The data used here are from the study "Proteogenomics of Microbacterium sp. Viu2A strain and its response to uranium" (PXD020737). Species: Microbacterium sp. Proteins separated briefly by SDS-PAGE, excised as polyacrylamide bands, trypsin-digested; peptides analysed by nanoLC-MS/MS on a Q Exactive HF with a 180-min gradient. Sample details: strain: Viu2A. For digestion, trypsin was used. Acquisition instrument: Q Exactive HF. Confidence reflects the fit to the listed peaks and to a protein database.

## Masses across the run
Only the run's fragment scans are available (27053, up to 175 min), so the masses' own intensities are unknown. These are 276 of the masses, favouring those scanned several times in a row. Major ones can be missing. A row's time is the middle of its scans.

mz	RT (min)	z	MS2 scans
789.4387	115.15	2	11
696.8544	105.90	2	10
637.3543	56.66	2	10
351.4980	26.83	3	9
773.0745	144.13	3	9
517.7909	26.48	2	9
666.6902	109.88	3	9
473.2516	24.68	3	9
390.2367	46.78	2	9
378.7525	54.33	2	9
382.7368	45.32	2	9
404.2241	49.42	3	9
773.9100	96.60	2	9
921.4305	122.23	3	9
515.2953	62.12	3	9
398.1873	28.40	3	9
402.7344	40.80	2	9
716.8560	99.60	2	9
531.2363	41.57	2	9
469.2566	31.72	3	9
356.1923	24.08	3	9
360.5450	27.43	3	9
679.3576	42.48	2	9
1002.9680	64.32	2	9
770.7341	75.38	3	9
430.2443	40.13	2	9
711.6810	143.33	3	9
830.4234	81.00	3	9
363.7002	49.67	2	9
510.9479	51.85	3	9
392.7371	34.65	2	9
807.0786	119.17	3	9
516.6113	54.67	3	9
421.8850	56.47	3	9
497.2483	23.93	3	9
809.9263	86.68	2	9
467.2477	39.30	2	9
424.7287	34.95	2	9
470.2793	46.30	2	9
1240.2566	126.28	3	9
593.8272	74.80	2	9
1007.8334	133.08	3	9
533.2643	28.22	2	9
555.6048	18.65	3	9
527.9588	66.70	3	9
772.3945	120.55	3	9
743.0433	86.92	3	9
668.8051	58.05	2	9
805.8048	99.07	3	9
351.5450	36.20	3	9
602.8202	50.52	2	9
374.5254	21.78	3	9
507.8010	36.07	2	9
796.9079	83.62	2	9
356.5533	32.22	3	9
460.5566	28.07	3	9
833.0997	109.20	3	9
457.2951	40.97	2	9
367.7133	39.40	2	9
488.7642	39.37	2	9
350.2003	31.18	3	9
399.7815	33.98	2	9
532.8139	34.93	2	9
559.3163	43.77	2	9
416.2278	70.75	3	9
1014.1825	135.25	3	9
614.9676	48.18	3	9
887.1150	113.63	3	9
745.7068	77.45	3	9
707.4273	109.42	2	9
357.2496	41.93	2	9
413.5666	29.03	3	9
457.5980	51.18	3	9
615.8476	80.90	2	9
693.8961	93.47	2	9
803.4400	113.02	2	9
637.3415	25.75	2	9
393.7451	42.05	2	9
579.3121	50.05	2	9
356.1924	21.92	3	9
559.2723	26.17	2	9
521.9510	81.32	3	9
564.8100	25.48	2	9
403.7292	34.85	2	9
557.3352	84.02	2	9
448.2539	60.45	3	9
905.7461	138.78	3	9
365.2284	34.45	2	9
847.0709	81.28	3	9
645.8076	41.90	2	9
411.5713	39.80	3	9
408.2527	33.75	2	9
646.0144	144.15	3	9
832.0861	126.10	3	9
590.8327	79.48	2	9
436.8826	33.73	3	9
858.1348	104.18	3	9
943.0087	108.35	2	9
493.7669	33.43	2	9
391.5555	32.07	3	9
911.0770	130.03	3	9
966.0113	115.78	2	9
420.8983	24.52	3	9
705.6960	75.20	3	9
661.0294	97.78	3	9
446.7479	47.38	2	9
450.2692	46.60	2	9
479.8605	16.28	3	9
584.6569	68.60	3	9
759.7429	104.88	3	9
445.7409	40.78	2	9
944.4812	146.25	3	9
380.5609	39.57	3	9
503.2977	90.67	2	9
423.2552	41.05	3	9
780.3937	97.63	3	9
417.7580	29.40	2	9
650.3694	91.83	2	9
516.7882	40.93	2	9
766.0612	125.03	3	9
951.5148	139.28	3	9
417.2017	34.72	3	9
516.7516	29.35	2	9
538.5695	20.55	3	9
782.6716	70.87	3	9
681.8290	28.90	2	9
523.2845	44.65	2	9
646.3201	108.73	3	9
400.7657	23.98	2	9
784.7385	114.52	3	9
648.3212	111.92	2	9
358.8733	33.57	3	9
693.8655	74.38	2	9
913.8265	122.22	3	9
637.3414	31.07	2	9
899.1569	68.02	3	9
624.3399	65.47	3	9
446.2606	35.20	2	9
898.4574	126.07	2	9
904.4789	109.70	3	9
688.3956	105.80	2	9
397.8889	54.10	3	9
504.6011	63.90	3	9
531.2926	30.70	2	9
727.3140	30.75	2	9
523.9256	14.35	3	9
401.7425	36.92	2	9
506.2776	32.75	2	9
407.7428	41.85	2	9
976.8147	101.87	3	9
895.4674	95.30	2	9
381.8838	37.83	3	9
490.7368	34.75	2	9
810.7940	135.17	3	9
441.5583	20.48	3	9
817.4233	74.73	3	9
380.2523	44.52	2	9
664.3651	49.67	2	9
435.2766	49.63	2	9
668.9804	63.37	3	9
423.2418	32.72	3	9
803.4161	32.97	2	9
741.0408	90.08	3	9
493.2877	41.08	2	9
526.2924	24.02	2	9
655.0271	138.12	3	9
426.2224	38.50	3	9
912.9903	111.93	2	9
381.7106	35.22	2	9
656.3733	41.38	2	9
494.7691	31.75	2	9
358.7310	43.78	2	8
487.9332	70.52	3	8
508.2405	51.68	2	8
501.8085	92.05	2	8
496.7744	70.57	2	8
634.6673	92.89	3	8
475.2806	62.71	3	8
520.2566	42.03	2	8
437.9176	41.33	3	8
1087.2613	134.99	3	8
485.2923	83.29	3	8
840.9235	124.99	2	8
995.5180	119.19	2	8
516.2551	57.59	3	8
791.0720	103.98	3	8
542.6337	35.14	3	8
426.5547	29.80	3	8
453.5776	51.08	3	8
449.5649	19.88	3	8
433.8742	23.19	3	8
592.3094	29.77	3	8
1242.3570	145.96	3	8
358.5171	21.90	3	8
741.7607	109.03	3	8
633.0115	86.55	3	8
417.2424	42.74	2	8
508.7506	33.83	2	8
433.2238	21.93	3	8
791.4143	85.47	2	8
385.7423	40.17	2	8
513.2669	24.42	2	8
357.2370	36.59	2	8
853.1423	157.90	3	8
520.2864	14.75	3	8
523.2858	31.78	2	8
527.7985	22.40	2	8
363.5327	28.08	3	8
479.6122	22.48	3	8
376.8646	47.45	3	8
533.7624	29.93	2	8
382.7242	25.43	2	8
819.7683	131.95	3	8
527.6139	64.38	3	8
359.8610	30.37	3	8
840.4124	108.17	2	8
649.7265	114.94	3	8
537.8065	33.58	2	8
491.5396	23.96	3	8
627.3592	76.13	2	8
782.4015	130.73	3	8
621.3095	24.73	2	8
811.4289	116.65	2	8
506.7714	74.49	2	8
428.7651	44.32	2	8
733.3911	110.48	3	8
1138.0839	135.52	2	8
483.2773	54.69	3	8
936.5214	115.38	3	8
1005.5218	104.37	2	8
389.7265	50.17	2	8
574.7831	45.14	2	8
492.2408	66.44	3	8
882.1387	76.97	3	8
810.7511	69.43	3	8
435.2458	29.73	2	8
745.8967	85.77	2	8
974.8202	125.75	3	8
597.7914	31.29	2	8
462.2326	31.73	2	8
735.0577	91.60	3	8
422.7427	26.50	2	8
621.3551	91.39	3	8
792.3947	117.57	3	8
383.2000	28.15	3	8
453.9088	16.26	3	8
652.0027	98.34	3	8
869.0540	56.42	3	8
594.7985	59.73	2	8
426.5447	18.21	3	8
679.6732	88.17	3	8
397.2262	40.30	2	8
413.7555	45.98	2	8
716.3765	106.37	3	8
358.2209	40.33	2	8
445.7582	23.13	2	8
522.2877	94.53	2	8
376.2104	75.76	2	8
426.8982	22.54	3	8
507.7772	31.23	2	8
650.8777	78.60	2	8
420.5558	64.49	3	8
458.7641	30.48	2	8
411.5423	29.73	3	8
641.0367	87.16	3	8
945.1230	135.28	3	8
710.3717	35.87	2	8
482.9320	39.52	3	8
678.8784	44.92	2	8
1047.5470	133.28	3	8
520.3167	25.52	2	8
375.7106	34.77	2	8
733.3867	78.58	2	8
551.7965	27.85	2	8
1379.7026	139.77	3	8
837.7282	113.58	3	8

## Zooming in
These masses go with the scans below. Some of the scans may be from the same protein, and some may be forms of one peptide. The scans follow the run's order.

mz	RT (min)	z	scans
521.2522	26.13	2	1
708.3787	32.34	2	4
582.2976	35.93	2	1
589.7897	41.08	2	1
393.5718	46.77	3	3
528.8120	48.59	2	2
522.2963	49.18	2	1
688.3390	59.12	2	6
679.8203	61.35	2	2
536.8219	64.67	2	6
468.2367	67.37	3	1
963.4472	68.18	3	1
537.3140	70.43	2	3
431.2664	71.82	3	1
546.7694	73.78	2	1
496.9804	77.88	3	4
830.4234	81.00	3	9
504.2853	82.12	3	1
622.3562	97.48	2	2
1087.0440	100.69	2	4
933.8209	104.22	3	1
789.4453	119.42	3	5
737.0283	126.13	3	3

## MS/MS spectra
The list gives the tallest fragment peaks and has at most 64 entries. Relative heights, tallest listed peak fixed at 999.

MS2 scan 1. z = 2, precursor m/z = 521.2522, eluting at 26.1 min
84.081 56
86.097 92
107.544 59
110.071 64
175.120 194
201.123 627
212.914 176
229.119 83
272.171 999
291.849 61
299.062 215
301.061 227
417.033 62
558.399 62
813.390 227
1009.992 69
What each peak is: 175.120 -> y1, 272.171 -> y2, 813.390 -> y8, 229.119 -> b2, 201.123 -> a2, 86.097 -> imm. L/I
Leading candidate: DIGTGNPDPR (confidence 90%)
Source protein: Aminotransferase class I/II-fold pyridoxal phosphate-dependent enzyme (F6W70_08660, A0AAD3X787, Microbacterium maritypicum)

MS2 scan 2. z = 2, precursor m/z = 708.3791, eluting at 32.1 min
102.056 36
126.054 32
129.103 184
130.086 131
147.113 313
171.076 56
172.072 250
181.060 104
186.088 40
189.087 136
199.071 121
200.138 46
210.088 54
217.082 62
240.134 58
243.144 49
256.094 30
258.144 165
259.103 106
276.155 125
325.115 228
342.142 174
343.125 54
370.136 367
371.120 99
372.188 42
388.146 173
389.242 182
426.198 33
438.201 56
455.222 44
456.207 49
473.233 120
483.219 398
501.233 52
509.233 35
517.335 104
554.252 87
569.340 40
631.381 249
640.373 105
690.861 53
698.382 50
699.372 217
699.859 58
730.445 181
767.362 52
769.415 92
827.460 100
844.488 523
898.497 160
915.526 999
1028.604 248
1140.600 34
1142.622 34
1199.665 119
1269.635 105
What each peak is: 147.113 -> y1, 276.155 -> y2, 389.242 -> y3, 517.335 -> y4, 631.381 -> y5, 730.445 -> y6, 844.488 -> y7, 915.526 -> y8, 1028.604 -> y9, 1199.665 -> y11, 217.082 -> b2, 388.146 -> b4, 501.233 -> b5, 1140.600 -> b11, 1269.635 -> b12, 129.103 -> y1-H2O, 130.086 -> y1-NH3, 258.144 -> y2-H2O, 827.460 -> y7-NH3, 898.497 -> y8-NH3, 199.071 -> b2-H2O, 256.094 -> b3-H2O, 370.136 -> b4-H2O, 371.120 -> b4-NH3, 483.219 -> b5-H2O, 554.252 -> b6-H2O, 767.362 -> b8-H2O, 102.056 -> a1, 189.087 -> a2, 473.233 -> a5, 699.372 -> parent-H2O 2+, 699.859 -> parent-NH3 2+, 172.072 -> GN internal, 186.088 -> AN internal, 243.144 -> NK internal, 259.103 -> SGN internal, 372.188 -> SGNL internal
Leading candidate: ESGNLANVNKLEK (confidence 99%)
Source protein: Superoxide dismutase (NMQ05_07460, A0ACD4B9N3, Microbacterium maritypicum)

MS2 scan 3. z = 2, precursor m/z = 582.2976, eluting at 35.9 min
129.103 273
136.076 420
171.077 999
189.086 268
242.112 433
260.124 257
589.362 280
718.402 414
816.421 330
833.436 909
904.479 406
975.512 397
What each peak is: 589.362 -> y5, 718.402 -> y6, 833.436 -> y7, 904.479 -> y8, 975.512 -> y9, 189.086 -> b2, 260.124 -> b3, 816.421 -> y7-NH3, 171.077 -> b2-H2O, 242.112 -> b3-H2O
Leading candidate: STAADETVLTR (confidence 99%)
Source protein: Nitronate monooxygenase (NMQ05_15100, A0ACD4B423, Microbacterium maritypicum)

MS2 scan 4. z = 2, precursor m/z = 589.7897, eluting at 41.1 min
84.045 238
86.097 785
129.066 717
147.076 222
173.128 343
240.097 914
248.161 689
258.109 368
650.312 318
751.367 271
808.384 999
What each peak is: 248.161 -> y2, 650.312 -> y6, 751.367 -> y7, 808.384 -> y8, 258.109 -> b2, 240.097 -> b2-H2O, 84.045 -> imm. E-H2O, 86.097 -> imm. L/I
Leading candidate: EQLGTGMVDTK (confidence 99%)
Source protein: Translation elongation factor Ts (tsf, A0ACD4B1G6, Microbacterium maritypicum)

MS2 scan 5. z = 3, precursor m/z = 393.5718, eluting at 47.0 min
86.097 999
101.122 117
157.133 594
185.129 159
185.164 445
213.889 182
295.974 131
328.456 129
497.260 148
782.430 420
What each peak is: 497.260 -> y4, 782.430 -> y7, 185.129 -> b2, 157.133 -> a2, 86.097 -> imm. L/I
Leading candidate: AILVTAIHNAR (confidence 90%)
Source protein: ATP phosphoribosyltransferase (hisG, A0AAJ5VED9, Microbacterium maritypicum)

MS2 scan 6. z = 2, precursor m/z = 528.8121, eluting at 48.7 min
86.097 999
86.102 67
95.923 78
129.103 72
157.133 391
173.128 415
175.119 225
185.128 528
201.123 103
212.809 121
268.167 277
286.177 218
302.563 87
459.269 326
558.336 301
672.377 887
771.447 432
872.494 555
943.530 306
What each peak is: 175.119 -> y1, 459.269 -> y4, 558.336 -> y5, 672.377 -> y6, 771.447 -> y7, 872.494 -> y8, 943.530 -> y9, 185.128 -> b2, 286.177 -> b3, 268.167 -> b3-H2O, 157.133 -> a2, 173.128 -> TV-CO internal, 201.123 -> TV internal, 86.097 -> imm. L/I
Leading candidate: IATVNVNGIR (confidence 99%)
Source protein: Exodeoxyribonuclease III (F6W70_15105, A0AAD3ZYR8, Microbacterium maritypicum)

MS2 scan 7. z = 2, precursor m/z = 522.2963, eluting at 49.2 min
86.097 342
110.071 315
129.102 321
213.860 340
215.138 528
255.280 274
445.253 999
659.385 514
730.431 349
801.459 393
What each peak is: 445.253 -> y4, 659.385 -> y6, 730.431 -> y7, 801.459 -> y8, 215.138 -> a2, 86.097 -> imm. L/I
Leading candidate: ELAATLGVNR (confidence 90%)
Source protein: Aminotransferase class I/II-fold pyridoxal phosphate-dependent enzyme (F6W70_08660, A0AAD3X787, Microbacterium maritypicum)

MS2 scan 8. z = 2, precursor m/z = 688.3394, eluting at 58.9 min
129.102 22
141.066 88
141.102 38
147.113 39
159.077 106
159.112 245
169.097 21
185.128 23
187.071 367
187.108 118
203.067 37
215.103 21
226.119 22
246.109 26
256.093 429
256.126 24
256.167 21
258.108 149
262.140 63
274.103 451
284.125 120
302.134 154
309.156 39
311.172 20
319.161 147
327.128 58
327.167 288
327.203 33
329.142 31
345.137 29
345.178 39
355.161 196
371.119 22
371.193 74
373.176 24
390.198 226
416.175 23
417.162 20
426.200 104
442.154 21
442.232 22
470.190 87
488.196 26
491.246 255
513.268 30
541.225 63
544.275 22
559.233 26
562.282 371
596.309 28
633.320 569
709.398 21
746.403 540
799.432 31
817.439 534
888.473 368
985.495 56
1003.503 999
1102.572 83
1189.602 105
What each peak is: 147.113 -> y1, 262.140 -> y2, 319.161 -> y3, 390.198 -> y4, 491.246 -> y5, 562.282 -> y6, 633.320 -> y7, 746.403 -> y8, 817.439 -> y9, 888.473 -> y10, 1003.503 -> y11, 1102.572 -> y12, 1189.602 -> y13, 187.071 -> b2, 274.103 -> b3, 488.196 -> b5, 559.233 -> b6, 129.102 -> y1-H2O, 302.134 -> y3-NH3, 544.275 -> y6-H2O, 799.432 -> y9-H2O, 985.495 -> y11-H2O, 256.093 -> b3-H2O, 355.161 -> b4-H2O, 470.190 -> b5-H2O, 541.225 -> b6-H2O, 159.077 -> a2, 246.109 -> a3, 159.112 -> SV-CO internal, 169.097 -> SV-H2O internal, 185.128 -> AL internal, 187.108 -> SV internal, 203.067 -> DS internal, 215.103 -> VD internal, 256.167 -> AAL internal, 258.108 -> DAA internal, 327.203 -> AALA internal, 345.137 -> TAGD internal, 371.193 -> DAAL internal, 417.162 -> DSVD internal
Leading candidate: ADSVDAALAATAGDK (confidence 99%)
Source protein: Translation elongation factor Ts (tsf, A0ACD4B1G6, Microbacterium maritypicum)

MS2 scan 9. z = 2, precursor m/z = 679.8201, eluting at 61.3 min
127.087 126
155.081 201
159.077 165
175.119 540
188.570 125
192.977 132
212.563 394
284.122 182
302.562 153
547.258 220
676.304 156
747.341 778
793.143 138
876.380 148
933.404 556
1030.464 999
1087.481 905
What each peak is: 175.119 -> y1, 547.258 -> y4, 676.304 -> y5, 747.341 -> y6, 876.380 -> y7, 933.404 -> y8, 1030.464 -> y9, 1087.481 -> y10, 159.077 -> b2, 127.087 -> GP-CO internal, 155.081 -> GP internal, 284.122 -> PGE internal
Leading candidate: TGLGPGEAEAWDR (confidence 99%)
Source protein: Kojibiose phosphorylase (MLI01_04840, A0A4Y4B456, Microbacterium maritypicum)

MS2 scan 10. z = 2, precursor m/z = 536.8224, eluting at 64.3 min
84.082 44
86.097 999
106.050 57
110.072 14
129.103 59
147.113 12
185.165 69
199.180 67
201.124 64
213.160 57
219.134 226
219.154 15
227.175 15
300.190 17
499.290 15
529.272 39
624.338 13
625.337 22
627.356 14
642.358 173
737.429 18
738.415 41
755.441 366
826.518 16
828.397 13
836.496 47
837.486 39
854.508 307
What each peak is: 106.050 -> y1, 219.134 -> y2, 529.272 -> b5, 642.358 -> b6, 755.441 -> b7, 854.508 -> b8, 201.124 -> y2-H2O, 300.190 -> y3-H2O, 625.337 -> b6-NH3, 737.429 -> b7-H2O, 738.415 -> b7-NH3, 836.496 -> b8-H2O, 837.486 -> b8-NH3, 826.518 -> a8, 185.165 -> LV-CO internal, 199.180 -> LL-CO internal, 213.160 -> LV internal, 227.175 -> LL internal, 84.082 -> imm. K-NH3, 86.097 -> imm. L/I
Leading candidate: KQTNGLLVLS (confidence 99%)
Source protein: Superoxide dismutase (NMQ05_07460, A0ACD4B9N3, Microbacterium maritypicum)

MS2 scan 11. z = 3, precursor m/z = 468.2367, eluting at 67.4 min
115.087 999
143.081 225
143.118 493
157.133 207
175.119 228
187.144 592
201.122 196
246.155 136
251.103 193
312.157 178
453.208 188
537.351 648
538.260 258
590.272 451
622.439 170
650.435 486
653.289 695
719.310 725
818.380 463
What each peak is: 175.119 -> y1, 453.208 -> y3, 590.272 -> y4, 719.310 -> y5, 818.380 -> y6, 143.081 -> b2, 115.087 -> a2
Leading candidate: AALDTLVEHYDR (confidence 99%)
Source protein: Citrate synthase (F6W70_01640, A0AAD3ZYN8, Microbacterium maritypicum)

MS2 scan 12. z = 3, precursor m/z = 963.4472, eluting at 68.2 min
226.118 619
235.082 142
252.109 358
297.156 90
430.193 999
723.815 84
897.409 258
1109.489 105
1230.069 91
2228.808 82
What each peak is: 430.193 -> y4, 297.156 -> b3, 897.409 -> b8, 1109.489 -> b10, 723.815 -> b13 2+, 1230.069 -> b23 2+, 226.118 -> PQ internal
Leading candidate: APQRDEAEPDHEAVGIGVIDTEEPQAD (confidence 60%)
Source protein: Uncharacterized protein (MLI01_29630, A0A4Y4B8G3, Microbacterium maritypicum), if the peptide is right

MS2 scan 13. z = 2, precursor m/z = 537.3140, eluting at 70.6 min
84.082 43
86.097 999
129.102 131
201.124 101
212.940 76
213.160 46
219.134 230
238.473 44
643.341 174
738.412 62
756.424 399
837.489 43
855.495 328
Against scan 10, this peptide measures about 0.98 Da heavier. Recurring here: that scan's y2. Moved by the same mass: scan 10's b6 to 643.341, b7 to 756.424, b8 to 855.495.
What each peak is: 219.134 -> y2, 643.341 -> b6, 756.424 -> b7, 855.495 -> b8, 201.124 -> y2-H2O, 738.412 -> b7-H2O, 837.489 -> b8-H2O, 213.160 -> LV internal, 84.082 -> imm. K-NH3, 86.097 -> imm. L/I
Leading candidate: KQTN[Deamidated]GLLVLS (confidence 80%)
Source protein: Superoxide dismutase (NMQ05_07460, A0ACD4B9N3, Microbacterium maritypicum), if the peptide is right

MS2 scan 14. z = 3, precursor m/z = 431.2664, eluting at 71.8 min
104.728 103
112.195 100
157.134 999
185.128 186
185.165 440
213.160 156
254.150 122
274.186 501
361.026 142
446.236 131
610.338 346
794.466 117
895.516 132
Against scan 5, this peptide measures about 113.08 Da heavier. Shared peaks include scan 5's b2. Moved by the same mass: scan 5's y4 to 610.338 (y5 here), y7 to 895.516 (y8 here).
What each peak is: 610.338 -> y5, 794.466 -> y7, 895.516 -> y8, 185.128 -> b2, 157.134 -> a2, 185.165 -> LV-CO internal, 213.160 -> LV internal
Leading candidate: AILVTAIHNARL (confidence 90%)
Source protein: ATP phosphoribosyltransferase (hisG, A0AAJ5VED9, Microbacterium maritypicum)

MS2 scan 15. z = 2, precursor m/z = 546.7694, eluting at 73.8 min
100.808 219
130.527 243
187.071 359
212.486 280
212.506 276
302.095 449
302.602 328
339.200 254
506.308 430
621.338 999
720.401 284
What each peak is: 506.308 -> y4, 621.338 -> y5, 720.401 -> y6, 187.071 -> b2, 302.095 -> b3
Leading candidate: ADDAVDLFAR (confidence 99%)
Source protein: Glycoside hydrolase family 1 protein (F6W70_04565, A0AAD3X3M7, Microbacterium maritypicum)

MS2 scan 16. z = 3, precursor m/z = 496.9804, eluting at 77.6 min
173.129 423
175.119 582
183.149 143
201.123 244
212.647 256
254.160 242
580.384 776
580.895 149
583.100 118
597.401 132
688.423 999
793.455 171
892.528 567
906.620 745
What each peak is: 175.119 -> y1, 597.401 -> y5, 906.620 -> y8, 580.384 -> y10 2+, 688.423 -> y12 2+, 201.123 -> b2, 793.455 -> b7, 892.528 -> b8, 173.129 -> a2, 254.160 -> PR internal
Leading candidate: ISEPRPIVVPILR (confidence 99%)
Source protein: Uracil phosphoribosyltransferase (upp, A0ACD4B8R1, Microbacterium maritypicum)

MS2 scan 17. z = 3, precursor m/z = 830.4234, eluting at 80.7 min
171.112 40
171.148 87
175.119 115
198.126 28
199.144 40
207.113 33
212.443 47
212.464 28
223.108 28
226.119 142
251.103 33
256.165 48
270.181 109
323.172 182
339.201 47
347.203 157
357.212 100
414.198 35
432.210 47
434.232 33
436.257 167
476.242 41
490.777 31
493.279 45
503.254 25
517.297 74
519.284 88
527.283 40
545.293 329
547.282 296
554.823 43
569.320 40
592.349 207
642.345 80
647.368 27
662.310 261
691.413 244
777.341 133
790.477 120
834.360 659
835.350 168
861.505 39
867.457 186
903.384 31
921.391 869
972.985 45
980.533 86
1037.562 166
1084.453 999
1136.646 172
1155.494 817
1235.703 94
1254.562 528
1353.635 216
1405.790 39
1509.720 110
What each peak is: 175.119 -> y1, 347.203 -> y3, 476.242 -> y4, 547.282 -> y5, 662.310 -> y6, 777.341 -> y7, 834.360 -> y8, 921.391 -> y9, 1084.453 -> y10, 1155.494 -> y11, 1254.562 -> y12, 1353.635 -> y13, 1509.720 -> y15, 972.985 -> y19 2+, 432.210 -> b4, 545.293 -> b5, 642.345 -> b6, 867.457 -> b8, 434.232 -> b8 2+, 980.533 -> b9, 490.777 -> b9 2+, 1037.562 -> b10, 519.284 -> b10 2+, 1235.703 -> b12, 1405.790 -> b14, 903.384 -> y9-H2O, 414.198 -> b4-H2O, 527.283 -> b5-H2O, 517.297 -> a5, 171.112 -> IG internal, 171.148 -> VV-CO internal, 198.126 -> PQ-CO internal, 199.144 -> VV internal, 223.108 -> YS-CO internal, 226.119 -> PQ internal, 251.103 -> YS internal, 256.165 -> GVV internal, 270.181 -> IGV internal, 323.172 -> PPQ internal, 339.201 -> PQI internal, 357.212 -> KDL internal, 436.257 -> LPPQ internal, 493.279 -> PPQIG internal, 592.349 -> PPQIGV internal
Leading candidate: TSKDLPPQIGVVVAYSGDDAETAR (confidence 99%)
Source protein: Translation elongation factor Ts (tsf, A0ACD4B1G6, Microbacterium maritypicum)

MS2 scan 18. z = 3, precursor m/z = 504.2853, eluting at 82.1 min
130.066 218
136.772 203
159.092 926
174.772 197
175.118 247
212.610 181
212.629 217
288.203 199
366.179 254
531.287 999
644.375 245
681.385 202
What each peak is: 175.118 -> y1, 531.287 -> y5, 644.375 -> y6, 681.385 -> b7, 159.092 -> imm. W
Leading candidate: SPKPSLAWLGEVAR (confidence 90%)
Source protein: Glycoside hydrolase family 1 protein (F6W70_04565, A0AAD3X3M7, Microbacterium maritypicum)

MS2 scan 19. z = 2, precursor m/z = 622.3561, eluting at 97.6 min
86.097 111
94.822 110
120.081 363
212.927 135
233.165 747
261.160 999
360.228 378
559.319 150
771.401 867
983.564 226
What each peak is: 559.319 -> y5, 771.401 -> y7, 261.160 -> b2, 360.228 -> b3, 233.165 -> a2, 86.097 -> imm. L/I, 120.081 -> imm. F
Leading candidate: FLVLPDGDVLR (confidence 90%)
Source protein: Glutathione peroxidase (NMQ05_07955, A0ACD4BAW9, Microbacterium maritypicum)

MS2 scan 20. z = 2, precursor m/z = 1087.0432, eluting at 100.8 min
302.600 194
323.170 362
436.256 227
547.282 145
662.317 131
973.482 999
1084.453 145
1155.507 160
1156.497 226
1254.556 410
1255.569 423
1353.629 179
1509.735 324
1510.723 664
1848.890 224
Compared with scan 17, the neutral mass is about 316.18 Da lighter. Shared peaks include that scan's y5, y6, y10, y11, y12, y13 and y15.
What each peak is: 547.282 -> y5, 662.317 -> y6, 1084.453 -> y10, 1155.507 -> y11, 1254.556 -> y12, 1353.629 -> y13, 1509.735 -> y15, 323.170 -> PPQ internal, 436.256 -> LPPQ internal, 1255.569 -> y12 13C
Leading candidate: DLPPQIGVVVAYSGDDAETAR (confidence 90%)
Source protein: Translation elongation factor Ts (tsf, A0ACD4B1G6, Microbacterium maritypicum)

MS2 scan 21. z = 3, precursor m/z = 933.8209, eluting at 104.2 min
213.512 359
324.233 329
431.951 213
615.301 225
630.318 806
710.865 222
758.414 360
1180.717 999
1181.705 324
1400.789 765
What each peak is: 630.318 -> y8, 758.414 -> y9, 1180.717 -> y13, 1400.789 -> y15, 615.301 -> b6
Leading candidate: GLSDLEIAEEADGVGYPLLVKPSAGGGGK (confidence 60%)
Source protein: biotin carboxylase (F6W70_08055, A0AAD3X595, Microbacterium maritypicum), if the peptide is right

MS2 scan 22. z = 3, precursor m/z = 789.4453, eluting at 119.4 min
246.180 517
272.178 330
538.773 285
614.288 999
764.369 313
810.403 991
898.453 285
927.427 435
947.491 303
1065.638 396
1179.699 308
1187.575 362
What each peak is: 246.180 -> y2, 1065.638 -> y9, 614.288 -> b5, 810.403 -> b7, 898.453 -> b15 2+
Leading candidate: DVQRDPVHQIIEHIDLLVVK (confidence 90%)
Source protein: Large ribosomal subunit protein bL25 (rplY, A0A4Y4B805, Microbacterium maritypicum)

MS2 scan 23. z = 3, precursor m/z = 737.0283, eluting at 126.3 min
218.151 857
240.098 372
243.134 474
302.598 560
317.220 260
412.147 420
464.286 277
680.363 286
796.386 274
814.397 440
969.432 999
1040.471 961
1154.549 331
What each peak is: 218.151 -> y2, 317.220 -> y3, 464.286 -> y4, 680.363 -> y6, 969.432 -> y8, 1040.471 -> y9, 814.397 -> b8, 240.098 -> b2-H2O, 412.147 -> b4-H2O, 796.386 -> b8-H2O, 243.134 -> IE internal
Leading candidate: EQDGAVTLIELAC[Carbamidomethyl]ETDFVAK (confidence 90%)
Source protein: Translation elongation factor Ts (tsf, A0ACD4B1G6, Microbacterium maritypicum)

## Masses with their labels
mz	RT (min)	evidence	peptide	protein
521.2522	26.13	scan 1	DIGTGNPDPR	Aminotransferase class I/II-fold pyridoxal phosphate-dependent enzyme (A0AAD3X787)
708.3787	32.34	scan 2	ESGNLANVNKLEK	Superoxide dismutase (A0ACD4B9N3)
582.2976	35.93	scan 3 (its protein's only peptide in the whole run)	STAADETVLTR	Nitronate monooxygenase (A0ACD4B423) (rests on one peptide)
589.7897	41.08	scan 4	EQLGTGMVDTK	tsf
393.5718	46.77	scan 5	AILVTAIHNAR	hisG
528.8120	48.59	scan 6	IATVNVNGIR	Exodeoxyribonuclease III (A0AAD3ZYR8)
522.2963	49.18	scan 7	ELAATLGVNR	Aminotransferase class I/II-fold pyridoxal phosphate-dependent enzyme (A0AAD3X787)
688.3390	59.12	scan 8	ADSVDAALAATAGDK	tsf
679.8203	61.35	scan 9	TGLGPGEAEAWDR	Kojibiose phosphorylase (A0A4Y4B456)
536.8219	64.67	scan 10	KQTNGLLVLS	Superoxide dismutase (A0ACD4B9N3)
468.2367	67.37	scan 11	AALDTLVEHYDR	Citrate synthase (A0AAD3ZYN8)
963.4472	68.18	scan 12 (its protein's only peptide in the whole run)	APQRDEAEPDHEAVGIGVIDTEEPQAD (uncertain)	Uncharacterized protein (A0A4Y4B8G3), if the peptide is right (rests on one peptide)
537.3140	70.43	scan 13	KQTN[Deamidated]GLLVLS (uncertain)	Superoxide dismutase (A0ACD4B9N3), if the peptide is right
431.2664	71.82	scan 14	AILVTAIHNARL	hisG
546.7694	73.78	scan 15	ADDAVDLFAR	Glycoside hydrolase family 1 protein (A0AAD3X3M7)
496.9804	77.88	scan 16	ISEPRPIVVPILR	upp
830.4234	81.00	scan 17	TSKDLPPQIGVVVAYSGDDAETAR	tsf
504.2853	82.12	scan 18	SPKPSLAWLGEVAR	Glycoside hydrolase family 1 protein (A0AAD3X3M7)
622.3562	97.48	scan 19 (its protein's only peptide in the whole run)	FLVLPDGDVLR	Glutathione peroxidase (A0ACD4BAW9) (rests on one peptide)
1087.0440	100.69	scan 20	DLPPQIGVVVAYSGDDAETAR	tsf
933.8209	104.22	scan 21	GLSDLEIAEEADGVGYPLLVKPSAGGGGK (uncertain)	biotin carboxylase (A0AAD3X595), if the peptide is right
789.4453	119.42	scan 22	DVQRDPVHQIIEHIDLLVVK	rplY
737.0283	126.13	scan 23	EQDGAVTLIELAC[Carbamidomethyl]ETDFVAK	tsf

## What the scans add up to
- Scans 1 and 7: 2 peptides of Aminotransferase class I/II-fold pyridoxal phosphate-dependent enzyme (F6W70_08660, A0AAD3X787, Microbacterium maritypicum). These scans cover residues 37-46 and 91-100 of its 435 residues.
- Scans 2 and 10: 2 peptides of Superoxide dismutase (NMQ05_07460, A0ACD4B9N3, Microbacterium maritypicum). These scans cover residues 52-64 and 199-208 of its 208 residues. Scan 13 may belong here too.
- Scans 4, 8, 17, 20 and 23: 5 peptides of Translation elongation factor Ts (tsf, A0ACD4B1G6, Microbacterium maritypicum). These scans cover residues 14-24, 66-85, 105-119 and 156-179 of its 275 residues.
- Scans 5 and 14: 2 peptides of ATP phosphoribosyltransferase (hisG, A0AAJ5VED9, Microbacterium maritypicum). These scans cover residues 269-280 of its 280 residues.
- Scans 15 and 18: 2 peptides of Glycoside hydrolase family 1 protein (F6W70_04565, A0AAD3X3M7, Microbacterium maritypicum). These scans cover residues 127-136 and 372-385 of its 389 residues.